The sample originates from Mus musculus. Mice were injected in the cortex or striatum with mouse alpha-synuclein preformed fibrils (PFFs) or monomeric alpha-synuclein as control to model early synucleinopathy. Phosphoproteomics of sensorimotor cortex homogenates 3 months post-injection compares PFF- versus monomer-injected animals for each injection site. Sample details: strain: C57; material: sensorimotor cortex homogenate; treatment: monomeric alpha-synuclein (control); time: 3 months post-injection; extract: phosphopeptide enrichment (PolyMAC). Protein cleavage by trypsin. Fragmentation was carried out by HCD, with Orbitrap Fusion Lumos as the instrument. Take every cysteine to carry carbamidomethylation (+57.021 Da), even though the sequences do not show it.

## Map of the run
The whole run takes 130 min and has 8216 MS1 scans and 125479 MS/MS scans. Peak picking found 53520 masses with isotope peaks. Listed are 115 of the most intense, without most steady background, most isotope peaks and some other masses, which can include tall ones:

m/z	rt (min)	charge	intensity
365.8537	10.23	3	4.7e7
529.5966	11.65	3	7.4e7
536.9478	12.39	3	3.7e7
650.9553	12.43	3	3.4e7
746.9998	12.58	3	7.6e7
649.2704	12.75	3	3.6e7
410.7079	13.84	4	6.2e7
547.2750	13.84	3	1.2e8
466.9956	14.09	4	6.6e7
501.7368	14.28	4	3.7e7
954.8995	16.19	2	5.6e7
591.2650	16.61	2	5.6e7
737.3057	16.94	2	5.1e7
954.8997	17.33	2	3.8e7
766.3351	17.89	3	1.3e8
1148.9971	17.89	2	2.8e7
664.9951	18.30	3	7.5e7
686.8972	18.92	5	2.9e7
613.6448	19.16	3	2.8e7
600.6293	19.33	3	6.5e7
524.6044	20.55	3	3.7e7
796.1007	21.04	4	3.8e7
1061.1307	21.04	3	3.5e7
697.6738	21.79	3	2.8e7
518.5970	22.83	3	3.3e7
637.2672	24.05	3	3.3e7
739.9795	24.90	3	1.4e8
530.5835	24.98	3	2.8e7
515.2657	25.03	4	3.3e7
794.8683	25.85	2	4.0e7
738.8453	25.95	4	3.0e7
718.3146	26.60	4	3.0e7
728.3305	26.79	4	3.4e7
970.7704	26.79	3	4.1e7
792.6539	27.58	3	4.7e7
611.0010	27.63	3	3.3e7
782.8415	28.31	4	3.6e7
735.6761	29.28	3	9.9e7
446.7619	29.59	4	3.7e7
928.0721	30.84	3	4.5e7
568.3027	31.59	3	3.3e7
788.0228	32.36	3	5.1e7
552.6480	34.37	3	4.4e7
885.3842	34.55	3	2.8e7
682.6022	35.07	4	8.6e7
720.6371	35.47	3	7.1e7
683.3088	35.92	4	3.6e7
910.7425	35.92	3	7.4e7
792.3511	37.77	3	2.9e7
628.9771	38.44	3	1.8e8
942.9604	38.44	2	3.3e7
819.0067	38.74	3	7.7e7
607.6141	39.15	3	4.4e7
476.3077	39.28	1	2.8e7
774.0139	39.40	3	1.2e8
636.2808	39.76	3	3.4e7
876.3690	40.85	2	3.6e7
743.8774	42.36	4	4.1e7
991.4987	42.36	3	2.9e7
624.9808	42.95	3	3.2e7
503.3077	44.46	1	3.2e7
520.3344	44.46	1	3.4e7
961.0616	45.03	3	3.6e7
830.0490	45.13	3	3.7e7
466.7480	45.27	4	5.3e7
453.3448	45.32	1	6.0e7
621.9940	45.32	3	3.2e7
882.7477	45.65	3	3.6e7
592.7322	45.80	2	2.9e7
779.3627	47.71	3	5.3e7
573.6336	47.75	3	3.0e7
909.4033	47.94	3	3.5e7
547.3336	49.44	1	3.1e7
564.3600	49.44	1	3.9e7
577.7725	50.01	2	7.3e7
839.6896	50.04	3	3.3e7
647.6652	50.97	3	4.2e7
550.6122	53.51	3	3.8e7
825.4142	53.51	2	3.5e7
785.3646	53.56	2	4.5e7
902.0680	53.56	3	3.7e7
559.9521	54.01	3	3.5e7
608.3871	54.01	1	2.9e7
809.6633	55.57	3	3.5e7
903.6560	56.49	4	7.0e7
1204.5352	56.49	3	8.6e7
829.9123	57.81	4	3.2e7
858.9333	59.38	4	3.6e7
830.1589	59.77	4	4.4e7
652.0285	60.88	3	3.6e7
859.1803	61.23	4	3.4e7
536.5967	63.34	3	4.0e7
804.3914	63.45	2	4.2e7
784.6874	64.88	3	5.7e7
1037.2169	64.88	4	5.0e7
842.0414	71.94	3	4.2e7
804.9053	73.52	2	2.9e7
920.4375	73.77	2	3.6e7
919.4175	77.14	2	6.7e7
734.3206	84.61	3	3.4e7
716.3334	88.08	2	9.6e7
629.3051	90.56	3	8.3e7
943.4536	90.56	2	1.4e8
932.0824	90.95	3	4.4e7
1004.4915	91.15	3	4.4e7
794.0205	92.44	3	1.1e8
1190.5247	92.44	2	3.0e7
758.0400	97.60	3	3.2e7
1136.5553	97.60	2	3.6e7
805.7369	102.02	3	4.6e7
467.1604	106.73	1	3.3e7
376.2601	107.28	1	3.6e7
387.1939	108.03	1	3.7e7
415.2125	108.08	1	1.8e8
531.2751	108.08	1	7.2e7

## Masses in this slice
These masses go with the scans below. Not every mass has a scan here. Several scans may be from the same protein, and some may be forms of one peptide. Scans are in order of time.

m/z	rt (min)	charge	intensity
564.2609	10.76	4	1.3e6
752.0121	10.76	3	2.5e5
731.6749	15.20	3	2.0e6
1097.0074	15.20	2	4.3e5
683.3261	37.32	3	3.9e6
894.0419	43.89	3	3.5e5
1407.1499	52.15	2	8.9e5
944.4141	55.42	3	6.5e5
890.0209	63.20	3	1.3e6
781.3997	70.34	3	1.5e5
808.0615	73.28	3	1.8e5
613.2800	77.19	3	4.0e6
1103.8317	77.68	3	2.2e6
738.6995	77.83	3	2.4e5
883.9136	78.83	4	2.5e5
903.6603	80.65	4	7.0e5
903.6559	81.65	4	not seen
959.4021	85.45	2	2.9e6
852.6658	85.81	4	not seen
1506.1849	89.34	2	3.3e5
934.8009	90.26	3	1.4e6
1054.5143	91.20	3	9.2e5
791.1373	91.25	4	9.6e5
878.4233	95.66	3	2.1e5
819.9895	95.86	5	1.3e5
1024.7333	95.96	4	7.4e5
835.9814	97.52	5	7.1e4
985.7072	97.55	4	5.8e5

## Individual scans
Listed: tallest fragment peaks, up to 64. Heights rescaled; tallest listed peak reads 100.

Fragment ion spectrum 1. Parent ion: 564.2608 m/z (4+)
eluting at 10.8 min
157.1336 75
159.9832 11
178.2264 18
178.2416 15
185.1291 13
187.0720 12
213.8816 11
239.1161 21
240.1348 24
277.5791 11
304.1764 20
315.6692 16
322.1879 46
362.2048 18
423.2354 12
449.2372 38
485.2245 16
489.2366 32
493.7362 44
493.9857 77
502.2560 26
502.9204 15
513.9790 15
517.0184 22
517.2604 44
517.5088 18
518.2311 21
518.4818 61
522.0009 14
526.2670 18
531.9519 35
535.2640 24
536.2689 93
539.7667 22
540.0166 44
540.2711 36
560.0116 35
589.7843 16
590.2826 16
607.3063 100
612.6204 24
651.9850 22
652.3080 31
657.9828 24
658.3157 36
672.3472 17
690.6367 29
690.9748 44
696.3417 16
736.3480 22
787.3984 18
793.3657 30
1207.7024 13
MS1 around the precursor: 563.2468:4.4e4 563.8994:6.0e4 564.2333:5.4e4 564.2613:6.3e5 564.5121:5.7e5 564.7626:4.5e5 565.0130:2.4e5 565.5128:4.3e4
Ion assignments: 362.2048 [y3 +SQK] | 449.2372 [y4 +S] | 536.2689 [y5 +S] | 607.3063 [y6 +A] | 736.3480 [y7 +E] | 793.3657 [y8 +G] | 589.7843 [y11^2 +KEQ] | 502.2560 [y14^3 +PTK] | 690.6367 [y18^3] | 518.2311 [y18^4] | 185.1291 [b2 +AL] | 322.1879 [b3 +H] | 423.2354 [b4 +T] | 590.2826 [y6-17] | 787.3984 [y15-98^2] | 304.1764 [b3-18] | 157.1336 [a2] | 539.7667 [prec-98^4] | 560.0116 [prec-17^4] | 187.0720 [int(GE)] | 239.1161 [int(HT)] | 540.0166 [prec-98^4 13C] | 540.2711 [prec-98^4 13C2] | 690.9748 [y18^3 13C]
ID: ALHTCS[Phospho]PTKKEQGEASSSQK
Conf.: probable
Not ruled out: ALHTCSPT[Phospho]KKEQGEASSSQK [outside chance]
Source protein: Potassium voltage-gated channel subfamily KQT member 5 (Kcnq5, Q9JK45)

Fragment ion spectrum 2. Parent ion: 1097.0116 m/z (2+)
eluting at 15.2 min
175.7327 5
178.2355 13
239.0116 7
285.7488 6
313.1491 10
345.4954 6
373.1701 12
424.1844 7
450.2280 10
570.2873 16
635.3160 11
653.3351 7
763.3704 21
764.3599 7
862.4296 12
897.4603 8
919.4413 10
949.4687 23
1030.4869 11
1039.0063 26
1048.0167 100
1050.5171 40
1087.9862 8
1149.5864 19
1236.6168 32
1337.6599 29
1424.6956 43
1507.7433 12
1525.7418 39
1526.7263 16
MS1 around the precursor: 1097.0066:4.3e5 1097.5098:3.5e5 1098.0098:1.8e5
Ion assignments: 450.2280 [y4] | 763.3704 [y7 +NQA] | 862.4296 [y8 +V] | 949.4687 [y9 +S] | 1050.5171 [y10 +T] | 1149.5864 [y11 +V] | 1236.6168 [y12 +S] | 1337.6599 [y13 +T] | 1424.6956 [y14 +S] | 1525.7418 [y15 +T] | 373.1701 [b3 +KED] | 1507.7433 [y15-18] | 919.4413 [y18-98^2] | 570.2873 [b5-98] | 1048.0167 [prec-98^2] | 1087.9862 [prec-18^2]
ID: KEDS[Phospho]KTSTSVTSVNQASTSR
Conf.: probable
Not ruled out: none close
Source protein: Gamma-aminobutyric acid type B receptor subunit 2 (Gabbr2, Q80T41)

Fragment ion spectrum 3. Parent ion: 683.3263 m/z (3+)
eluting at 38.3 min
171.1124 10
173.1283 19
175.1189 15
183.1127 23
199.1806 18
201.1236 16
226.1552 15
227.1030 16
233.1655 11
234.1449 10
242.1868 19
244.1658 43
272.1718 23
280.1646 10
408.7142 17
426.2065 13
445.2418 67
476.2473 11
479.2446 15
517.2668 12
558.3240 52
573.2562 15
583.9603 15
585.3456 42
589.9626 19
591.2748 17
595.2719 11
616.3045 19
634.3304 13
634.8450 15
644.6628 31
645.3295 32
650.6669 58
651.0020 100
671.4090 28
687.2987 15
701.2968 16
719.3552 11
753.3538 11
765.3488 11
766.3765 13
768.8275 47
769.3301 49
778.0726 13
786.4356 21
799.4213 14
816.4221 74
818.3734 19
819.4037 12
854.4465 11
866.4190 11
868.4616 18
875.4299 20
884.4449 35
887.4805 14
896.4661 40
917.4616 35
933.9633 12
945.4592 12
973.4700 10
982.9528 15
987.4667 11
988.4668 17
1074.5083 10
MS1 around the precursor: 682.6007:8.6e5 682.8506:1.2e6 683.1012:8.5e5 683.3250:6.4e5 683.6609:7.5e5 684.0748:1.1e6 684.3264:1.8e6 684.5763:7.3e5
Ion assignments: 234.1449 [y2 +SK] | 479.2446 [y5 +SGT] | 616.3045 [y6 +H] | 816.4221 [y8 +SL] | 408.7142 [y8^2] | 917.4616 [y9 +T] | 884.4449 [y16^2] | 589.9626 [y16^3] | 875.4299 [y16-18^2] | 183.1127 [b2-98] | 280.1646 [b3-98] | 896.4661 [b8-98] | 517.2668 [b9-98^2] | 650.6669 [prec-98^3] | 651.0020 [prec-98^3 13C]
ID: S[Phospho]LPDRTPFHTSLHSGTSK
Conf.: uncertain
Not ruled out: SLPDRT[Phospho]PFHTSLHSGTSK [uncertain]
Source protein: Dematin (Dmtn, Q9WV69)

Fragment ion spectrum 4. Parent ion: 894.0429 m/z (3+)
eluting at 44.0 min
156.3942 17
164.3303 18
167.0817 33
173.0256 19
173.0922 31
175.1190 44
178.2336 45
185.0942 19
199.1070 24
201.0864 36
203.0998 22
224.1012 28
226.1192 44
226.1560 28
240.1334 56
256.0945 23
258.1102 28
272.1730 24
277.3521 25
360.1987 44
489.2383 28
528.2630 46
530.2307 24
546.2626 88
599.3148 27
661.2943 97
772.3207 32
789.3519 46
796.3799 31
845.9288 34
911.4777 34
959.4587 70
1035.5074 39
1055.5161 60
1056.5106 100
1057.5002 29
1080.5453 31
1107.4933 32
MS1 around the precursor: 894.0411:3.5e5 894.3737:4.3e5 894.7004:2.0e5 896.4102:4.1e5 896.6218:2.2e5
Ion assignments: 175.1190 [y1 +R] | 360.1987 [y3 +GQ] | 489.2383 [y4 +E] | 546.2626 [y5 +G] | 1055.5161 [y10] | 528.2630 [y10^2] | 258.1102 [int(EAG)]
ID: LQSTEFS[Phospho]PSGSEAGS[Phospho]PGLQNGEGQR
Conf.: outside chance
Not ruled out: LQS[Phospho]TEFS[Phospho]PSGSEAGSPGLQNGEGQR [outside chance]; LQSTEFS[Phospho]PSGS[Phospho]EAGSPGLQNGEGQR [outside chance]; LQS[Phospho]TEFSPSGSEAGS[Phospho]PGLQNGEGQR [outside chance]
Source protein: Dematin (Dmtn, Q9WV69), if the peptide is right

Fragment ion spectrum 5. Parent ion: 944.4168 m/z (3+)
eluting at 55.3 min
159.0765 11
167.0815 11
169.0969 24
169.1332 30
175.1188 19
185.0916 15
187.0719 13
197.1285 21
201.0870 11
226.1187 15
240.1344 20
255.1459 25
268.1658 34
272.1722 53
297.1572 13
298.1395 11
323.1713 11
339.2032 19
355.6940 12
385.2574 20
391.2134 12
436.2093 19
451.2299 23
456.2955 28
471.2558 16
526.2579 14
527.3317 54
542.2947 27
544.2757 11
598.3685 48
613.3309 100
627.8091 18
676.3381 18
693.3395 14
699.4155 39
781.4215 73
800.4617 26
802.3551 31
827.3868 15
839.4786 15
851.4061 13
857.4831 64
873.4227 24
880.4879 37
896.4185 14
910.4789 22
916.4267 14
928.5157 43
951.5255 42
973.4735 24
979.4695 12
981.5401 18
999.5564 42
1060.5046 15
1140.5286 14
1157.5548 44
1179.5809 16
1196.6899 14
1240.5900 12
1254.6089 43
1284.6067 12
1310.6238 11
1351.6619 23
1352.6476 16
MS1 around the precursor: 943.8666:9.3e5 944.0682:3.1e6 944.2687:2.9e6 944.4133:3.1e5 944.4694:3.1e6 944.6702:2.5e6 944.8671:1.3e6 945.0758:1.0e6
Ion assignments: 175.1188 [y1 +R] | 973.4735 [y8] | 1060.5046 [y9 +S] | 1157.5548 [y10 +P] | 1254.6089 [y11 +P] | 627.8091 [y11^2] | 1351.6619 [y12 +P] | 676.3381 [y12^2] | 1140.5286 [y10-17] | 802.3551 [b7-98]
ID: S[Phospho]RECSLSPKSTS[Phospho]PPPSPEVWAESR
Conf.: uncertain
Not ruled out: SRECSLS[Phospho]PKSTS[Phospho]PPPSPEVWAESR [outside chance]; S[Phospho]RECSLSPKS[Phospho]TSPPPSPEVWAESR [outside chance]; S[Phospho]RECSLSPKST[Phospho]SPPPSPEVWAESR [outside chance]
Source protein: Dematin (Dmtn, Q9WV69), if the peptide is right

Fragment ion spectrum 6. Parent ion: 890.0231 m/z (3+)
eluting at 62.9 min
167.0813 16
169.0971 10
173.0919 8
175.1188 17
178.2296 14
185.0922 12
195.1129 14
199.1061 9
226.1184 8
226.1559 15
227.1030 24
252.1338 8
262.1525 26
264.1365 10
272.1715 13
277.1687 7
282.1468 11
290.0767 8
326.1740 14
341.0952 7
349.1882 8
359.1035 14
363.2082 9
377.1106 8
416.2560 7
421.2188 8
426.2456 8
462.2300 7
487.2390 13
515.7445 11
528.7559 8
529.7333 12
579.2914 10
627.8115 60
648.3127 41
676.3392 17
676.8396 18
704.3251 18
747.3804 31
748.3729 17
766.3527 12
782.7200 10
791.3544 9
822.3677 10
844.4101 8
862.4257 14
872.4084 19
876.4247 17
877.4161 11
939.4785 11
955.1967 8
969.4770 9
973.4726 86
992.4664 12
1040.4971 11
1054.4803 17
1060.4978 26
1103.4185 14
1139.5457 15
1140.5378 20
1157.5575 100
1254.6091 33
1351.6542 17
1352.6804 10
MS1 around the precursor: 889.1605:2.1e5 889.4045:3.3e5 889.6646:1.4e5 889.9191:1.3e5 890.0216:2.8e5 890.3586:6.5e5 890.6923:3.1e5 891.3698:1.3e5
Ion assignments: 175.1188 [y1 +R] | 262.1525 [y2 +S] | 462.2300 [y4 +AE] | 648.3127 [y5 +W] | 747.3804 [y6 +V] | 876.4247 [y7 +E] | 973.4726 [y8 +P] | 487.2390 [y8^2] | 1060.4978 [y9 +S] | 1157.5575 [y10 +P] | 579.2914 [y10^2] | 1254.6091 [y11 +P] | 627.8115 [y11^2] | 1351.6542 [y12 +P] | 676.3392 [y12^2] | 290.0767 [b2 +EC] | 377.1106 [b3 +S] | 1139.5457 [y10-18] | 1140.5378 [y10-17] | 359.1035 [b3-18] | 167.0813 [int(PS-18)] | 185.0922 [int(PS)] | 195.1129 [int(PP)] | 199.1061 [int(PE-28)] | 226.1559 [int(PK)] | 227.1030 [int(PE)] | 264.1365 [int(PPS-18)] | 282.1468 [int(PPS)] | 676.8396 [y12^2 13C]
ID: ECSLS[Phospho]PKS[Phospho]TS[Phospho]PPPSPEVWAESR
Conf.: uncertain
Not ruled out: ECSLS[Phospho]PKST[Phospho]S[Phospho]PPPSPEVWAESR [outside chance]; ECSLS[Phospho]PKS[Phospho]T[Phospho]SPPPSPEVWAESR [outside chance]; ECS[Phospho]LS[Phospho]PKSTS[Phospho]PPPSPEVWAESR [outside chance]
Source protein: Dematin (Dmtn, Q9WV69)

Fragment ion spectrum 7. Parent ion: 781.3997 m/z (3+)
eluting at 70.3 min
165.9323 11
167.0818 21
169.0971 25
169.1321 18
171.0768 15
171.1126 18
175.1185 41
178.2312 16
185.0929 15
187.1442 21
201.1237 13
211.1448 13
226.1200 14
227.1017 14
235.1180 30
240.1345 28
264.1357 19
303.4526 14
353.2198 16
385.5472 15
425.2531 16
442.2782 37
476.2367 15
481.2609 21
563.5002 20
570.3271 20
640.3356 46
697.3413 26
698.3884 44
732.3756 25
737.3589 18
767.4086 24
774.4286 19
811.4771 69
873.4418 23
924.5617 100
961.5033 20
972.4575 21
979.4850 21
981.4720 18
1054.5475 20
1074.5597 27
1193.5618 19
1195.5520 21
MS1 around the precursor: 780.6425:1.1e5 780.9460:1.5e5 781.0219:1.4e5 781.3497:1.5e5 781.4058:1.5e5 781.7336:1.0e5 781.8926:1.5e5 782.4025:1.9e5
Ion assignments: 175.1185 [y1 +R] | 442.2782 [y4 +PLG] | 570.3271 [y5 +Q] | 698.3884 [y6 +Q] | 811.4771 [y7 +L] | 924.5617 [y8 +L] | 774.4286 [y14^2] | 171.1126 [b2 +VA] | 425.2531 [y4-17] | 240.1345 [b3-98] | 353.2198 [b4-98] | 697.3413 [b7-98] | 979.4850 [b10-98] | 211.1448 [int(PL)] | 226.1200 [int(QP)] | 227.1017 [int(EP)]
ID: VAS[Phospho]IQSEPGQQNVLLQQPLGR
Conf.: favoured
Not ruled out: VASIQS[Phospho]EPGQQNVLLQQPLGR [outside chance]
Source protein: Protein unc-80 homolog (Unc80, Q8BLN6)

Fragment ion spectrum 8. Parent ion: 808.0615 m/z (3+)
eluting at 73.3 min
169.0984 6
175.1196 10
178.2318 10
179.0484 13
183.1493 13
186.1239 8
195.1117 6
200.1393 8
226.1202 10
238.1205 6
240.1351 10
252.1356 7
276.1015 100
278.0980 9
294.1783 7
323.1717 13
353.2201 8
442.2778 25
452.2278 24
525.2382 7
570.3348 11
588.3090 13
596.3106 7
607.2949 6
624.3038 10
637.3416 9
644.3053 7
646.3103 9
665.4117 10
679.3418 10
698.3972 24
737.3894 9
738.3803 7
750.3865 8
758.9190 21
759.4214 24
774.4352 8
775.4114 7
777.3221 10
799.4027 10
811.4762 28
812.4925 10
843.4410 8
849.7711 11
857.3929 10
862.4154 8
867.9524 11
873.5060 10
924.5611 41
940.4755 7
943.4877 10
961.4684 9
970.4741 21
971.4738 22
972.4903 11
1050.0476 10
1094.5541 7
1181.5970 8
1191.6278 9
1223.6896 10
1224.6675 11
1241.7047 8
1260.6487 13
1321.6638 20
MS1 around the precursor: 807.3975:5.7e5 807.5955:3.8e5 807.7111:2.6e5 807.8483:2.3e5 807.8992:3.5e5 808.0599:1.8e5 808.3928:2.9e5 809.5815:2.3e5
Ion assignments: 175.1196 [y1 +R] | 442.2778 [y4 +PLG] | 570.3348 [y5 +Q] | 698.3972 [y6 +Q] | 811.4762 [y7 +L] | 924.5611 [y8 +L] | 774.4352 [y14^2] | 240.1351 [b3-98] | 353.2201 [b4-98] | 777.3221 [b7-98] | 525.2382 [int(PGQQN)]
ID: VAS[Phospho]IQS[Phospho]EPGQQNVLLQQPLGR
Conf.: probable
Not ruled out: none close
Source protein: Protein unc-80 homolog (Unc80, Q8BLN6)

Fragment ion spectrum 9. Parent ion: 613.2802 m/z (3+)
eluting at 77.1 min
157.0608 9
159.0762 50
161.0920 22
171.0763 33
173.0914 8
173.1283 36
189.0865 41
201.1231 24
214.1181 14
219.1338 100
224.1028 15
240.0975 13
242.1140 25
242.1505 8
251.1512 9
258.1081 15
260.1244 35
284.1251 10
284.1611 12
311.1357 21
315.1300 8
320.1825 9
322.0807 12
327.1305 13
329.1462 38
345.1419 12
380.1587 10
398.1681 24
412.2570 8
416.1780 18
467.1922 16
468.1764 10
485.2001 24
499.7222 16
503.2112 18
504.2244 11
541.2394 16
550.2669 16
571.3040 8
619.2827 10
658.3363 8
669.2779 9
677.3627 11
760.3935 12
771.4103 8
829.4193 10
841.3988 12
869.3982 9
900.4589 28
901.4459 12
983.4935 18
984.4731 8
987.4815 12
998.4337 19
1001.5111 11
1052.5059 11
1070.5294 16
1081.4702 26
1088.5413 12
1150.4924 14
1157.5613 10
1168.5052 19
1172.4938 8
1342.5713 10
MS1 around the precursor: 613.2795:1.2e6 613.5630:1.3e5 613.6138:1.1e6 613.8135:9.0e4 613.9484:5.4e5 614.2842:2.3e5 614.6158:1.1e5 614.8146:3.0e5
Ion assignments: 219.1338 [y2 +SL] | 320.1825 [y3 +T] | 159.0762 [b2 +SA] | 260.1244 [b3 +T] | 201.1231 [y2-18] | 242.1140 [b3-18] | 329.1462 [b4-18] | 416.1780 [b5-18] | 503.2112 [b6-18] | 322.0807 [int(PGS[Phospho])] | 669.2779 [int(PGS[Phospho]PIH)] | 677.3627 [int(PIHSLE)]
ID: SATSSSPGS[Phospho]PIHSLETSL
Conf.: outside chance
Not ruled out: SATSSSPGSPIHS[Phospho]LETSL [outside chance]; SATSSSPGSPLHS[Phospho]LETSL [outside chance]
Source protein: Plasma membrane calcium-transporting ATPase 2 (Atp2b2, Q9R0K7) (or a close relative), if the peptide is right

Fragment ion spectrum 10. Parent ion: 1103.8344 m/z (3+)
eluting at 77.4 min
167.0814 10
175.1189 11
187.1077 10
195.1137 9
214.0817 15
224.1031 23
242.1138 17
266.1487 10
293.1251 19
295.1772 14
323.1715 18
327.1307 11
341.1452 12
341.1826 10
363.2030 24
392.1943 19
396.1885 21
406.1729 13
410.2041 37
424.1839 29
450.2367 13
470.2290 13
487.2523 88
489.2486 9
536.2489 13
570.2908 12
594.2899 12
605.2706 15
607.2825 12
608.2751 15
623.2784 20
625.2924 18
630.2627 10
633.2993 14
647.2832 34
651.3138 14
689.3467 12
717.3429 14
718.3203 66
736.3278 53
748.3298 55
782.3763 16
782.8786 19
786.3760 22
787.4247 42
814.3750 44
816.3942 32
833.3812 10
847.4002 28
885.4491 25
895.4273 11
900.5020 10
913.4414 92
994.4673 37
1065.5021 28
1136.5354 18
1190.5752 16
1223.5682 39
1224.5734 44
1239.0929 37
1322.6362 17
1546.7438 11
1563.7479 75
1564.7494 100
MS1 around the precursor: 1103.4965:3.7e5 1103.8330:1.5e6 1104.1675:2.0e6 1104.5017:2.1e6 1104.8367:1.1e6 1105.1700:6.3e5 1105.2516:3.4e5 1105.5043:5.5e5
Ion assignments: 175.1189 [y1 +R] | 689.3467 [y5] | 1564.7494 [y12] | 782.8786 [y12^2] | 1546.7438 [y12-18]
ID: LGS[Phospho]RSYGMWAHSMTVQDYQDLIDRGWR via the M+1 peak
Conf.: outside chance
Not ruled out: LGSRS[Phospho]YGMWAHSMTVQDYQDLIDRGWR via the M+1 peak [outside chance]; LGSRSYGMWAHS[Phospho]MTVQDYQDLIDRGWR via the M+1 peak [outside chance]; LGSRSY[Phospho]GMWAHSMTVQDYQDLIDRGWR via the M+1 peak [outside chance]
Source protein: Arginyl-tRNA--protein transferase 1 (Ate1, Q9Z2A5), if the peptide is right

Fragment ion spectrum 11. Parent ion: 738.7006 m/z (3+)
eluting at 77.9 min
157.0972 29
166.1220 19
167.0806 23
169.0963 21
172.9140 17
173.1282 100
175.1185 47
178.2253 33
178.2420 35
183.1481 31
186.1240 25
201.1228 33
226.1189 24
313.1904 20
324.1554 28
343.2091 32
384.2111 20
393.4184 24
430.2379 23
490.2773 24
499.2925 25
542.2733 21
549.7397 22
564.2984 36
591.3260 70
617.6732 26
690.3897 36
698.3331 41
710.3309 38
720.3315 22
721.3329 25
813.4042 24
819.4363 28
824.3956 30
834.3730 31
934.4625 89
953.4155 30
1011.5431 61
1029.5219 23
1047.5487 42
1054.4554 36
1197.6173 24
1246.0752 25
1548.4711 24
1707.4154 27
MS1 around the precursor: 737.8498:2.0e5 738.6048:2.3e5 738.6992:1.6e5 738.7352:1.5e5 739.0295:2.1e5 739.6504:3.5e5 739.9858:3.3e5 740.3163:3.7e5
Ion assignments: 175.1185 [y1 +R] | 343.2091 [y3 +PA] | 490.2773 [y4 +F] | 591.3260 [y5 +T] | 690.3897 [y6 +V] | 819.4363 [y7 +E] | 934.4625 [y8 +D] | 1047.5487 [y9 +L] | 1054.4554 [b10] | 698.3331 [b13^2 +ILD]
ID: KKGSIS[Phospho]DGSNILDEVTFPAR
Conf.: outside chance
Not ruled out: KKGS[Phospho]ISDGSNILDEVTFPAR [outside chance]; KKGSISDGS[Phospho]NILDEVTFPAR [outside chance]
Source protein: Membrane protein MLC1 (Mlc1, Q8VHK5)

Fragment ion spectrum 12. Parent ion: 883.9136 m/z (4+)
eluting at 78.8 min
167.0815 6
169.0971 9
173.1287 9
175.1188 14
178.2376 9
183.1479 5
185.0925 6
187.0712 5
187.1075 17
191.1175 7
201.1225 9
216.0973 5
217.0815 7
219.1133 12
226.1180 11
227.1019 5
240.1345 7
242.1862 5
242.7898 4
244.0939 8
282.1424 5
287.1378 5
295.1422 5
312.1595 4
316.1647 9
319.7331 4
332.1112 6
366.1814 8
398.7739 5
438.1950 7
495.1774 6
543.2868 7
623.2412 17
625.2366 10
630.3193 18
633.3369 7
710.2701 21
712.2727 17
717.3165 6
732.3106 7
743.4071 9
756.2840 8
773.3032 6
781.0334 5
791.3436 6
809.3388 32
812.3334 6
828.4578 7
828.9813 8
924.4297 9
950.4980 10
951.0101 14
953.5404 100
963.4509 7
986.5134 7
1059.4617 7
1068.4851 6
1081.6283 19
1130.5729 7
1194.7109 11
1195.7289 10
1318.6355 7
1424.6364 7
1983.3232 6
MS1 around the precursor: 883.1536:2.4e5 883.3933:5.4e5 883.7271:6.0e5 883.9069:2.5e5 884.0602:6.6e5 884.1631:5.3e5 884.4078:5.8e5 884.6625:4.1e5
Ion assignments: 175.1188 [y1 +R] | 543.2868 [y5] | 630.3193 [y6 +S] | 743.4071 [y7 +I] | 953.5404 [y9 +PL] | 1081.6283 [y10 +K] | 1194.7109 [y11 +L] | 828.4578 [y16^2] | 950.4980 [y18^2 +DE] | 201.1225 [b2 +IS] | 809.3388 [b7] | 287.1378 [y2-17] | 312.1595 [b3-18] | 732.3106 [b13-98^2] | 173.1287 [a2] | 167.0815 [int(SP-18)] | 169.0971 [int(PA)] | 185.0925 [int(SP)] | 187.0712 [int(AD)] | 216.0973 [int(EN-28)] | 217.0815 [int(SE)] | 240.1345 [int(PAA)] | 242.1862 [int(LK)] | 244.0939 [int(EN)]
ID: ISENYSDKS[Phospho]DVENADESSSSILKPLISPAAER via the M+1 peak
Conf.: outside chance
Not ruled out: ISENYS[Phospho]DKSDVENADESSSSILKPLISPAAER via the M+1 peak [outside chance]; ISENYSDKS[Phospho]DVEN[Deamidated]ADESSSSILKPLISPAAER [outside chance]; ISENY[Phospho]SDKSDVENADESSSSILKPLISPAAER via the M+1 peak [outside chance]
Source protein: Anion exchange protein (Slc4a4, E9Q8N8), if the peptide is right

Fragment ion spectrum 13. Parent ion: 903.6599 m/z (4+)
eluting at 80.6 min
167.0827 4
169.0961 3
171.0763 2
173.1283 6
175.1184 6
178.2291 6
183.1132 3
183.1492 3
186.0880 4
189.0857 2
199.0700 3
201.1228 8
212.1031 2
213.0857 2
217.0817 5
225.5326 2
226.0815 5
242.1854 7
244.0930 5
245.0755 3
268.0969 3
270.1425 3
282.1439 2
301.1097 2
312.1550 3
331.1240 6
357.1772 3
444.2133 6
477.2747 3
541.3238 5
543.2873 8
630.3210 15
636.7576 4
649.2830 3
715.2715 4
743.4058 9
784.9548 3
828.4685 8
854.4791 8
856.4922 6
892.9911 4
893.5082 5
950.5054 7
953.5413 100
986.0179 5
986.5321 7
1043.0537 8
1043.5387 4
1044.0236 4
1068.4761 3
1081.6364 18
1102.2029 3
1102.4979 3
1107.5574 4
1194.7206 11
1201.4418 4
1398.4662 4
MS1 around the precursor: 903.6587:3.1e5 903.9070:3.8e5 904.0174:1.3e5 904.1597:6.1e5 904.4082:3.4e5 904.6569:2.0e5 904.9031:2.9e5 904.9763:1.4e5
Ion assignments: 175.1184 [y1 +R] | 543.2873 [y5] | 630.3210 [y6 +S] | 743.4058 [y7 +I] | 856.4922 [y8 +L] | 953.5413 [y9 +P] | 477.2747 [y9^2] | 1081.6364 [y10 +K] | 541.3238 [y10^2] | 1194.7206 [y11 +L] | 784.9548 [y15^2] | 828.4685 [y16^2 +S] | 892.9911 [y17^2 +E] | 950.5054 [y18^2 +D] | 986.0179 [y19^2 +A] | 1043.0537 [y20^2 +N] | 1107.5574 [y21^2 +E] | 201.1228 [b2 +IS] | 444.2133 [b4 +EN] | 183.1132 [b2-18] | 312.1550 [b3-18] | 1201.4418 [b10-98] | 715.2715 [b12-98^2] | 173.1283 [a2] | 169.0961 [int(PA)] | 186.0880 [int(NA)] | 189.0857 [int(SE-28)] | 199.0700 [int(SE-18)] | 217.0817 [int(SE)] | 226.0815 [int(EN-18)] | 242.1854 [int(LK)] | 244.0930 [int(EN)] | 245.0755 [int(DE)] | 331.1240 [int(SEN)]
ID: ISENYS[Phospho]DKS[Phospho]DVENADESSSSILKPLISPAAER
Conf.: uncertain
Not ruled out: ISENY[Phospho]SDKS[Phospho]DVENADESSSSILKPLISPAAER [outside chance]; ISENY[Phospho]S[Phospho]DKSDVENADESSSSILKPLISPAAER [outside chance]
Source protein: Anion exchange protein (Slc4a4, E9Q8N8)

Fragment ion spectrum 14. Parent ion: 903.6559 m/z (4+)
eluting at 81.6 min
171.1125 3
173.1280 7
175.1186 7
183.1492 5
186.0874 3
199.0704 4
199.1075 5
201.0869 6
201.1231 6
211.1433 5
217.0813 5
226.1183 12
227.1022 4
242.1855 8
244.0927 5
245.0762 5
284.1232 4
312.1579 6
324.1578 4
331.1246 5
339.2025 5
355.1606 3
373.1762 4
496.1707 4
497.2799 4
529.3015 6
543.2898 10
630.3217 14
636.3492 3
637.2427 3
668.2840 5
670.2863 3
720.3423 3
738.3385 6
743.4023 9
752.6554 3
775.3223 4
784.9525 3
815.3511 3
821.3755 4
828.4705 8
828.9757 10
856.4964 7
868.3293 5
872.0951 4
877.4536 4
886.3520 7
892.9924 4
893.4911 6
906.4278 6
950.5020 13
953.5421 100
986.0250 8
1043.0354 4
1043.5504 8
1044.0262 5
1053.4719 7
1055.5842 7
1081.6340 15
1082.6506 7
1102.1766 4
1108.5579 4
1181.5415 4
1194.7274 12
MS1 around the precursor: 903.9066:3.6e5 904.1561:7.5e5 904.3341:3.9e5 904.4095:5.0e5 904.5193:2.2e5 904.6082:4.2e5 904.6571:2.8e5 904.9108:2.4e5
Ion assignments: 175.1186 [y1 +R] | 543.2898 [y5] | 630.3217 [y6 +S] | 743.4023 [y7 +I] | 856.4964 [y8 +L] | 953.5421 [y9 +P] | 1081.6340 [y10 +K] | 1194.7274 [y11 +L] | 784.9525 [y15^2] | 828.4705 [y16^2 +S] | 892.9924 [y17^2 +E] | 950.5020 [y18^2 +D] | 986.0250 [y19^2 +A] | 1043.0354 [y20^2 +N] | 201.1231 [b2 +IS] | 312.1579 [b3-18] | 173.1280 [a2] | 183.1492 [int(PL-28)] | 186.0874 [int(NA)] | 199.0704 [int(SE-18)] | 201.0869 [int(AE)] | 211.1433 [int(PL)] | 217.0813 [int(SE)] | 242.1855 [int(LK)] | 244.0927 [int(EN)] | 245.0762 [int(DE)] | 331.1246 [int(SEN)] | 828.9757 [y16^2 13C] | 893.4911 [y17^2 13C]
ID: ISENYS[Phospho]DKS[Phospho]DVENADESSSSILKPLISPAAER
Conf.: uncertain
Not ruled out: ISENY[Phospho]SDKS[Phospho]DVENADESSSSILKPLISPAAER [outside chance]; ISENY[Phospho]S[Phospho]DKSDVENADESSSSILKPLISPAAER [outside chance]; IS[Phospho]ENYSDKS[Phospho]DVENADESSSSILKPLISPAAER [outside chance]
Source protein: Anion exchange protein (Slc4a4, E9Q8N8), if the peptide is right

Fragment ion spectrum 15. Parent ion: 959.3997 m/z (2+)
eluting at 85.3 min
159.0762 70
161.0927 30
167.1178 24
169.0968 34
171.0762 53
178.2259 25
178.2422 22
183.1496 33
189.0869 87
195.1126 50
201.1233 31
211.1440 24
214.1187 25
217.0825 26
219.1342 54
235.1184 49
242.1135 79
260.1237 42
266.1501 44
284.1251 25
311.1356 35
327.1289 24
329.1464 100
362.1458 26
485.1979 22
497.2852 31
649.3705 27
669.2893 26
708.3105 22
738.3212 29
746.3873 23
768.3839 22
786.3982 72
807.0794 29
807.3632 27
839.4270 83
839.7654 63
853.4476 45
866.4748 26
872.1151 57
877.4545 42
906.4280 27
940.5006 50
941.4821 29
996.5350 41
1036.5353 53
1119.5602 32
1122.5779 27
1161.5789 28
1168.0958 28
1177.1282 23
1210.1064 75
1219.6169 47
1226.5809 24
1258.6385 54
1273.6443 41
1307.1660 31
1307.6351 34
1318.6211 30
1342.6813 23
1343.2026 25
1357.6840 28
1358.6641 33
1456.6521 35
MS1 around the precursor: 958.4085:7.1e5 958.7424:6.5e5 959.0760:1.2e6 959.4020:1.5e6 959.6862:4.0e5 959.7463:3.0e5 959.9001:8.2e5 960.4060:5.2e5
Ion assignments: 219.1342 [y2 +SL] | 786.3982 [y7] | 996.5350 [y9 +PI] | 159.0762 [b2 +SA] | 260.1237 [b3 +T] | 201.1233 [y2-18] | 768.3839 [y7-18] | 1122.5779 [y11-98] | 242.1135 [b3-18] | 329.1464 [b4-18]
ID: SATSSS[Phospho]PGS[Phospho]PIHSLETSL
Conf.: uncertain
Not ruled out: SATS[Phospho]SSPGS[Phospho]PIHSLETSL [outside chance]; SATSS[Phospho]SPGS[Phospho]PIHSLETSL [outside chance]
Source protein: Plasma membrane calcium-transporting ATPase 2 (Atp2b2, Q9R0K7) (or a close relative), if the peptide is right

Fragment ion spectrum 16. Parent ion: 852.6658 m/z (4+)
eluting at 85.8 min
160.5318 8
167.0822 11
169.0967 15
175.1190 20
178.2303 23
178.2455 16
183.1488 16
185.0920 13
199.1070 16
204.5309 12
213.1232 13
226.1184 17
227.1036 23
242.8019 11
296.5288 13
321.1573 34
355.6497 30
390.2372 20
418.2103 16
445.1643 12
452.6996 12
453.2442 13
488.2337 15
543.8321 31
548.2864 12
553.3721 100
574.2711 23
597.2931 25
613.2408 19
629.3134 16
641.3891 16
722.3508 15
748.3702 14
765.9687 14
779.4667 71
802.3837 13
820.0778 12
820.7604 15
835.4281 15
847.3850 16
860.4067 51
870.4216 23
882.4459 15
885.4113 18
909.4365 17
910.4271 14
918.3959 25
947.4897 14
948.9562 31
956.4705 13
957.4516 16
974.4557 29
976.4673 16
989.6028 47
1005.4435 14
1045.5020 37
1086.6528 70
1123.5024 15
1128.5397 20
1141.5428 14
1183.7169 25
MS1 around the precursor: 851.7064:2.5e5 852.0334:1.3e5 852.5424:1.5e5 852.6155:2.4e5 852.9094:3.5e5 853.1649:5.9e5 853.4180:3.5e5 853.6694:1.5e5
Ion assignments: 553.3721 [y5] | 779.4667 [y7 +PE] | 390.2372 [y7^2] | 989.6028 [y9 +PL] | 1086.6528 [y10 +P] | 543.8321 [y10^2] | 1183.7169 [y11 +P] | 574.2711 [b5] | 802.3837 [b7 +ID] | 974.4557 [b9 +TA] | 1045.5020 [b10 +A] | 885.4113 [b8-18] | 1128.5397 [b11-18] | 918.3959 [b18-98^2] | 613.2408 [int(PPGS[Phospho]PP)]
ID: YSVHSIDTAATSTT[Phospho]PPGS[Phospho]PPPPPPLPEPPVLK
Conf.: uncertain
Not ruled out: YSVHSIDTAATST[Phospho]TPPGS[Phospho]PPPPPPLPEPPVLK [outside chance]; YSVHSIDTAATS[Phospho]TTPPGS[Phospho]PPPPPPLPEPPVLK [outside chance]; YSVHSIDTAATS[Phospho]TT[Phospho]PPGSPPPPPPLPEPPVLK [outside chance]
Source protein: Death-inducer obliterator 1 (Dido1, Q8C9B9), if the peptide is right

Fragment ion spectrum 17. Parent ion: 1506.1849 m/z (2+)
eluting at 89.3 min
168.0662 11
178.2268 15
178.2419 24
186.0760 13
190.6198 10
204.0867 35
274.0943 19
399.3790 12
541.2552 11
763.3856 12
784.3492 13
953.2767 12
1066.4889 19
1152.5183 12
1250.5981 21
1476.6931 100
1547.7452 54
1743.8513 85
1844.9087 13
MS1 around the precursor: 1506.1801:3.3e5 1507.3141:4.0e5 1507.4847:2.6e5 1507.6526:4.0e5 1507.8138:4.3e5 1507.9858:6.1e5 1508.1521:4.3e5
Ion assignments: 763.3856 [y7] | 1066.4889 [y10 +SSE] | 1250.5981 [y12 +AL] | 1476.6931 [y14 +PE] | 1547.7452 [y15 +A] | 1743.8513 [y17 +PV] | 1844.9087 [y18 +T] | 784.3492 [b9-98]
ID: AEAESGLGS[Phospho]PTSTPVAPEALSSEMSELGAR
Conf.: favoured
Not ruled out: AEAES[Phospho]GLGSPTSTPVAPEALSSEMSELGAR [outside chance]
Source protein: Calmodulin-regulated spectrin-associated protein 3 (Camsap3, Q80VC9), if the peptide is right

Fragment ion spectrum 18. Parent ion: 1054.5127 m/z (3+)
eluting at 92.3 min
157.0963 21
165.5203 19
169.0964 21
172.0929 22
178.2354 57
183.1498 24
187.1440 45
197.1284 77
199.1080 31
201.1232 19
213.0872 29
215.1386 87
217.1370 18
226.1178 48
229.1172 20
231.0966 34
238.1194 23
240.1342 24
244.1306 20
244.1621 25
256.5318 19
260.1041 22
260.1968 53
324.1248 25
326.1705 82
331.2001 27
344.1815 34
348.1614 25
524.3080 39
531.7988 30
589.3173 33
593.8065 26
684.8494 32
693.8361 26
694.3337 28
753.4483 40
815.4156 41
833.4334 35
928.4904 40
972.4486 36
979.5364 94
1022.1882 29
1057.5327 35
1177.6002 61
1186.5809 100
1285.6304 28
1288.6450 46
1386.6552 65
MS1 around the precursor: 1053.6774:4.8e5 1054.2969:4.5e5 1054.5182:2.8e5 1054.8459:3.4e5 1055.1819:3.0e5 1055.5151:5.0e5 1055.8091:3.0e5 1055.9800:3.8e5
Ion assignments: 260.1968 [y2 +IK] | 524.3080 [y4 +TY] | 753.4483 [y6 +KT] | 979.5364 [y8 +PE] | 215.1386 [b2 +IT] | 344.1815 [b3 +E] | 815.4156 [b7] | 928.4904 [b8 +L] | 1057.5327 [b9 +E] | 1186.5809 [b10 +E] | 593.8065 [b10^2] | 1285.6304 [b11 +V] | 531.7988 [y9-98^2] | 1177.6002 [y10-98] | 589.3173 [y10-98^2] | 197.1284 [b2-18] | 326.1705 [b3-18] | 684.8494 [b12-18^2] | 187.1440 [a2] | 201.1232 [int(VT)] | 213.0872 [int(TE-18)] | 229.1172 [int(LD)] | 231.0966 [int(TE)] | 244.1306 [int(DK)] | 260.1041 [int(MQ)]
ID: ITELDKDLEEVTMQLQDT[Phospho]PEKTTYIK
Conf.: secure
Not ruled out: none close
Source protein: Gamma-aminobutyric acid type B receptor subunit 2 (Gabbr2, Q80T41)

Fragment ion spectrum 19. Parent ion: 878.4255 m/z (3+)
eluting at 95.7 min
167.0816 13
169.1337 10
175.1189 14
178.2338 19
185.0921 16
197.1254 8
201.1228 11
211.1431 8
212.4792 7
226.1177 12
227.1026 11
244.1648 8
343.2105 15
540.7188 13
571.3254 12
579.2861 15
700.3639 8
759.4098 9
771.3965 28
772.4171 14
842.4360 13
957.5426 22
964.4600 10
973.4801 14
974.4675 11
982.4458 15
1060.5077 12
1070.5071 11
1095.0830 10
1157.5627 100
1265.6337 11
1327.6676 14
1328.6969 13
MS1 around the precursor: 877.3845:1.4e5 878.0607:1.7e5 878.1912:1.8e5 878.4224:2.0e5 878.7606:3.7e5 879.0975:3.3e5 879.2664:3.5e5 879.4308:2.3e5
Ion assignments: 175.1189 [y1 +R] | 343.2105 [y3 +AP] | 571.3254 [y5 +VE] | 700.3639 [y6 +E] | 771.3965 [y7 +A] | 842.4360 [y8 +A] | 973.4801 [y9 +M] | 1060.5077 [y10 +S] | 1157.5627 [y11 +P] | 579.2861 [y11^2] | 1327.6676 [y13 +GL] | 197.1254 [b2-18] | 982.4458 [b10-98] | 1265.6337 [b13-98] | 167.0816 [int(PS-18)] | 185.0921 [int(PS)] | 211.1431 [int(LP)]
ID: TLS[Phospho]PSEEAQGLLGLPSMAAEVEAPR
Conf.: uncertain
Not ruled out: T[Phospho]LSPSEEAQGLLGLPSMAAEVEAPR [outside chance]; TLSPS[Phospho]EEAQGLLGLPSMAAEVEAPR [outside chance]
Source protein: 3',5'-cyclic-AMP phosphodiesterase 4A (Pde4a, O89084)

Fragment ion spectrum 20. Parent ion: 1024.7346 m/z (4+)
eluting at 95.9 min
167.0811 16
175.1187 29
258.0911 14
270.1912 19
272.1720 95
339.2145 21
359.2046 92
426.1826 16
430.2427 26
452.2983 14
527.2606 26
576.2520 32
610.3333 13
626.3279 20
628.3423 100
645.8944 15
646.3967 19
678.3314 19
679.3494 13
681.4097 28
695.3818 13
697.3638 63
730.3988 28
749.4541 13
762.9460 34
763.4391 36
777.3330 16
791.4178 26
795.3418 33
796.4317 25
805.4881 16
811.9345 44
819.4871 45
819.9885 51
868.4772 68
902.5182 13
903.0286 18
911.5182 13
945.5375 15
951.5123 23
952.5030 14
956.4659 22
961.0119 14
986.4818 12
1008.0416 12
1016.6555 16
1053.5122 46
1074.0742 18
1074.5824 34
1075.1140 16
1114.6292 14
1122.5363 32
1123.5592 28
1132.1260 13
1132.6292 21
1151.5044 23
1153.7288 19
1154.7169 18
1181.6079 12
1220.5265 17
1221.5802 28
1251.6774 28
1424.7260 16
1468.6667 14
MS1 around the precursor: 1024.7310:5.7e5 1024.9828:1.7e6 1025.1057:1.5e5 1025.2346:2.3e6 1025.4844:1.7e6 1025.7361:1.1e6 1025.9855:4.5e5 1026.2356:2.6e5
Ion assignments: 175.1187 [y1 +R] | 272.1720 [y2 +P] | 359.2046 [y3 +S] | 430.2427 [y4 +A] | 628.3423 [y6 +PT] | 795.3418 [y7 +S[Phospho]] | 1151.5044 [y10 +PCV] | 576.2520 [y10^2] | 270.1912 [b2 +RL] | 678.3314 [b5 +S[Phospho]LQ] | 791.4178 [b6 +L] | 1114.6292 [b9 +PIL] | 1251.6774 [b10 +H] | 730.3988 [b12^2 +HA] | 811.9345 [b13^2 +Y] | 868.4772 [b14^2 +L] | 1074.0742 [b19^2] | 610.3333 [y6-18] | 697.3638 [y7-98] | 777.3330 [y7-18] | 796.4317 [y8-98] | 956.4659 [y9-98] | 1053.5122 [y10-98] | 527.2606 [y10-98^2] | 1220.5265 [y11-98] | 339.2145 [b3-98] | 452.2983 [b4-98] | 1016.6555 [b9-98] | 1153.7288 [b10-98] | 645.8944 [b11-98^2] | 681.4097 [b12-98^2] | 762.9460 [b13-98^2] | 819.4871 [b14-98^2] | 911.5182 [b16-98^2] | 951.5123 [b16-18^2] | 1008.0416 [b17-18^2] | 1132.1260 [b21-98^2] | 258.0911 [int(PC)] | 646.3967 [b11-98^2 13C] | 819.9885 [b14-98^2 13C] | 1074.5824 [b19^2 13C] | 1132.6292 [b21-98^2 13C]
ID: RLS[Phospho]LQLPILHHAYLPSIGGVDASCVS[Phospho]PCVS[Phospho]PTASPR
Conf.: probable
Not ruled out: none close
Source protein: Gamma-aminobutyric acid type B receptor subunit 2 (Gabbr2, Q80T41)

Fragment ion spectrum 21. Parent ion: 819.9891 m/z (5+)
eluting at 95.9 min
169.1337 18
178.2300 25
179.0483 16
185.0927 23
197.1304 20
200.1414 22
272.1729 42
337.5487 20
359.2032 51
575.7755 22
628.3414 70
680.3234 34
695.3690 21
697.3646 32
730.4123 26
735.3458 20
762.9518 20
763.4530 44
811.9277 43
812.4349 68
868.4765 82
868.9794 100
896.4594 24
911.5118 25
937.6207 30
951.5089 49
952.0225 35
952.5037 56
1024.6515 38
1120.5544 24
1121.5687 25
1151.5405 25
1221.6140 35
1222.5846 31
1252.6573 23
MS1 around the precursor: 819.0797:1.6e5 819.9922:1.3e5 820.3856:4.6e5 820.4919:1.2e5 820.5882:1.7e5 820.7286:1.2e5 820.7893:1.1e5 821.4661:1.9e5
Ion assignments: 272.1729 [y2 +PR] | 359.2032 [y3 +S] | 628.3414 [y6 +PTA] | 730.4123 [b12^2] | 811.9277 [b13^2 +Y] | 868.4765 [b14^2 +L] | 697.3646 [y7-98] | 762.9518 [b13-98^2] | 911.5118 [b16-98^2] | 951.5089 [b16-18^2] | 812.4349 [b13^2 13C] | 868.9794 [b14^2 13C]
ID: RLS[Phospho]LQLPILHHAYLPSIGGVDASCVS[Phospho]PCVS[Phospho]PTASPR
Conf.: outside chance
Not ruled out: RLS[Phospho]LQLPILHHAYLPS[Phospho]IGGVDASCVSPCVS[Phospho]PTASPR [outside chance]; RLSLQLPILHHAY[Phospho]LPSIGGVDASCVS[Phospho]PCVS[Phospho]PTASPR [outside chance]; RLS[Phospho]LQLPILHHAYLPSIGGVDAS[Phospho]CVSPCVS[Phospho]PTASPR [outside chance]
Source protein: Gamma-aminobutyric acid type B receptor subunit 2 (Gabbr2, Q80T41), if the peptide is right

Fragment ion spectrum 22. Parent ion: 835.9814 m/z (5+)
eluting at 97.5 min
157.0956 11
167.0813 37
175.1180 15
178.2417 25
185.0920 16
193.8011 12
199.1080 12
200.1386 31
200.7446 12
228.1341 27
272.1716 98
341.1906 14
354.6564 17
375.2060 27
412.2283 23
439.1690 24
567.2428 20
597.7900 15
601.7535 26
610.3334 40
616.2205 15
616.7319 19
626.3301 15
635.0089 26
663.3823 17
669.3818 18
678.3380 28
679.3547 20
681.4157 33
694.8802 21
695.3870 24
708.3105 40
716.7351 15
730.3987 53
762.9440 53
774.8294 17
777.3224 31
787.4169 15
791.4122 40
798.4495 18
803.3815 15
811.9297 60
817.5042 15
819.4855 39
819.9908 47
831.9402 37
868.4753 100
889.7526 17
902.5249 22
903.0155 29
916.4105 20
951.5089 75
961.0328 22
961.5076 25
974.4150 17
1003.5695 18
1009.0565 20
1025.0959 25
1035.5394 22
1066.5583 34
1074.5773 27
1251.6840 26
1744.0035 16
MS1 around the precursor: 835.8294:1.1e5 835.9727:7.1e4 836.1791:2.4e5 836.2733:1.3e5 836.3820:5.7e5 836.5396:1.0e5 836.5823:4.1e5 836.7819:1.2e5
Compared with scan 20, this peptide measures about 79.96 Da heavier. Shared peaks include scan 20's b5, b6, b10, b12^2, b13^2, b14^2, y1 and y2. Moved by the same mass, divided by the ion's charge: scan 20's y3 to 439.1690, y6 to 708.3105, y10^2 to 616.2205.
Ion assignments: 175.1180 [y1 +R] | 272.1716 [y2 +P] | 439.1690 [y3 +S[Phospho]] | 708.3105 [y6 +PTA] | 354.6564 [y6^2] | 616.2205 [y10^2] | 678.3380 [b5] | 791.4122 [b6 +L] | 1251.6840 [b10] | 694.8802 [b11^2 +H] | 730.3987 [b12^2 +A] | 811.9297 [b13^2 +Y] | 868.4753 [b14^2 +L] | 341.1906 [y3-98] | 412.2283 [y4-98] | 610.3334 [y6-98] | 777.3224 [y7-98] | 567.2428 [y10-98^2] | 681.4157 [b12-98^2] | 762.9440 [b13-98^2] | 819.4855 [b14-98^2] | 951.5089 [b16-18^2] | 1025.0959 [b19-98^2] | 157.0956 [int(GV)] | 167.0813 [int(PS-18)] | 185.0920 [int(PS)] | 199.1080 [int(PT)] | 228.1341 [int(IGG)] | 669.3818 [int(PILHHA)] | 695.3870 [b11^2 13C] | 819.9908 [b14-98^2 13C]
ID: RLS[Phospho]LQLPILHHAYLPSIGGVDASCVS[Phospho]PCVS[Phospho]PTAS[Phospho]PR
Conf.: favoured
Not ruled out: RLS[Phospho]LQLPILHHAYLPSIGGVDAS[Phospho]CVSPCVS[Phospho]PTAS[Phospho]PR [outside chance]; RLS[Phospho]LQLPILHHAYLPS[Phospho]IGGVDASCVSPCVS[Phospho]PTAS[Phospho]PR [outside chance]
Source protein: Gamma-aminobutyric acid type B receptor subunit 2 (Gabbr2, Q80T41)

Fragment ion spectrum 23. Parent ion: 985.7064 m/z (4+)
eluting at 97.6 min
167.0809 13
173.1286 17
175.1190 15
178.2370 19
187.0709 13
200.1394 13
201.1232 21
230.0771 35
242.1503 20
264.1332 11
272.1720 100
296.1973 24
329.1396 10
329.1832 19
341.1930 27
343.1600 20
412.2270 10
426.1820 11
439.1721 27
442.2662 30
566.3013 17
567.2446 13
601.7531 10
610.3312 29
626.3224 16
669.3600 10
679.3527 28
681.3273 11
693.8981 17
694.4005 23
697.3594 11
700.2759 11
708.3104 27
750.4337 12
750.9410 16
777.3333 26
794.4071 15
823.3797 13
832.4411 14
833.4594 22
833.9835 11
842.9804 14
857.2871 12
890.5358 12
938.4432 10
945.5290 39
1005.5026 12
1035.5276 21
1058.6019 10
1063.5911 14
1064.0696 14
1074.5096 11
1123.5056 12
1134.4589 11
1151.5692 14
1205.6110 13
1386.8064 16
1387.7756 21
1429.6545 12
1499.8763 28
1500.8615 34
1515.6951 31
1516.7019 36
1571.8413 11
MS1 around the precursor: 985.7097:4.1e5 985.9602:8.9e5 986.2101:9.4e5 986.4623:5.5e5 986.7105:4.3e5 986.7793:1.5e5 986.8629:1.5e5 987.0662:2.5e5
Ion assignments: 175.1190 [y1 +R] | 272.1720 [y2 +P] | 439.1721 [y3 +S[Phospho]] | 708.3104 [y6 +PTA] | 201.1232 [b2 +LS] | 442.2662 [b4 +LQ] | 693.8981 [b12^2] | 1499.8763 [b13 +L] | 750.4337 [b13^2] | 341.1930 [y3-98] | 412.2270 [y4-98] | 610.3312 [y6-98] | 777.3333 [y7-98] | 857.2871 [y7-18] | 567.2446 [y10-98^2] | 700.2759 [y12-98^2] | 296.1973 [b3-18] | 173.1286 [a2] | 329.1832 [int(SLQ)] | 343.1600 [int(GVDA)] | 694.4005 [b12^2 13C] | 750.9410 [b13^2 13C]
ID: LSLQLPILHHAYLPSIGGVDASCVS[Phospho]PCVS[Phospho]PTAS[Phospho]PR
Conf.: probable
Not ruled out: none close
Source protein: Gamma-aminobutyric acid type B receptor subunit 2 (Gabbr2, Q80T41)

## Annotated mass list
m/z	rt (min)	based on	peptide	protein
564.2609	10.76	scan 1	ALHTCS[Phospho]PTKKEQGEASSSQK (site uncertain)	Kcnq5
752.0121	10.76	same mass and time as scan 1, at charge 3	ALHTCS[Phospho]PTKKEQGEASSSQK (site uncertain)	Kcnq5
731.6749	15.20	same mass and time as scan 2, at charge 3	KEDS[Phospho]KTSTSVTSVNQASTSR	Gabbr2
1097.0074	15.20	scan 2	KEDS[Phospho]KTSTSVTSVNQASTSR	Gabbr2
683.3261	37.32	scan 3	S[Phospho]LPDRTPFHTSLHSGTSK (site uncertain)	Dmtn
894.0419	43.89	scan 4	LQSTEFS[Phospho]PSGSEAGS[Phospho]PGLQNGEGQR (only a guess)	Dmtn, if the peptide is right
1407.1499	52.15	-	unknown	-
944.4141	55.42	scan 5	S[Phospho]RECSLSPKSTS[Phospho]PPPSPEVWAESR (only a guess)	Dmtn, if the peptide is right
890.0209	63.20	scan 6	ECSLS[Phospho]PKS[Phospho]TS[Phospho]PPPSPEVWAESR (site uncertain)	Dmtn
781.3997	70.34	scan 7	VAS[Phospho]IQSEPGQQNVLLQQPLGR (site uncertain)	Unc80
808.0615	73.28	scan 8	VAS[Phospho]IQS[Phospho]EPGQQNVLLQQPLGR	Unc80
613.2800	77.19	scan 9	SATSSSPGS[Phospho]PIHSLETSL (only a guess)	Atp2b2 (or a close relative), if the peptide is right
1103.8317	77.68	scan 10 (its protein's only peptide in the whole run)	LGS[Phospho]RSYGMWAHSMTVQDYQDLIDRGWR via the M+1 peak (only a guess)	Ate1, if the peptide is right (rests on one peptide)
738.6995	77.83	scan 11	KKGSIS[Phospho]DGSNILDEVTFPAR (site uncertain)	Mlc1
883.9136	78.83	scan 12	ISENYSDKS[Phospho]DVENADESSSSILKPLISPAAER via the M+1 peak (only a guess)	Slc4a4, if the peptide is right
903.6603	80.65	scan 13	ISENYS[Phospho]DKS[Phospho]DVENADESSSSILKPLISPAAER (site uncertain)	Slc4a4
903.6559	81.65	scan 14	ISENYS[Phospho]DKS[Phospho]DVENADESSSSILKPLISPAAER (only a guess)	Slc4a4, if the peptide is right
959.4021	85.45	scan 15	SATSSS[Phospho]PGS[Phospho]PIHSLETSL (only a guess)	Atp2b2 (or a close relative), if the peptide is right
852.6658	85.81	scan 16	YSVHSIDTAATSTT[Phospho]PPGS[Phospho]PPPPPPLPEPPVLK (only a guess)	Dido1, if the peptide is right
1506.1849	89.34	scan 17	AEAESGLGS[Phospho]PTSTPVAPEALSSEMSELGAR (uncertain)	Camsap3, if the peptide is right
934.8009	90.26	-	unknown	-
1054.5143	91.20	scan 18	ITELDKDLEEVTMQLQDT[Phospho]PEKTTYIK	Gabbr2
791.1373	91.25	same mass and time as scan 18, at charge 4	ITELDKDLEEVTMQLQDT[Phospho]PEKTTYIK	Gabbr2
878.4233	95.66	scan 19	TLS[Phospho]PSEEAQGLLGLPSMAAEVEAPR (site uncertain)	Pde4a
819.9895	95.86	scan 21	RLS[Phospho]LQLPILHHAYLPSIGGVDASCVS[Phospho]PCVS[Phospho]PTASPR (only a guess)	Gabbr2, if the peptide is right
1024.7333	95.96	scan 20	RLS[Phospho]LQLPILHHAYLPSIGGVDASCVS[Phospho]PCVS[Phospho]PTASPR	Gabbr2
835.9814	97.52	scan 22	RLS[Phospho]LQLPILHHAYLPSIGGVDASCVS[Phospho]PCVS[Phospho]PTAS[Phospho]PR (site uncertain)	Gabbr2
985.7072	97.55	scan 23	LSLQLPILHHAYLPSIGGVDASCVS[Phospho]PCVS[Phospho]PTAS[Phospho]PR	Gabbr2

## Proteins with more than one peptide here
- Scans 2, 18, 20, 22 and 23: 4 peptides of Gamma-aminobutyric acid type B receptor subunit 2 (Gabbr2, Q80T41). These scans cover residues 767-786, 801-826 and 890-925 of its 940 residues. Scan 21 may belong here too.
- Scans 3 and 6: 2 peptides of Dematin (Dmtn, Q9WV69). These scans cover residues 83-104 and 269-286 of its 405 residues. Scans 4 and 5 may belong here too.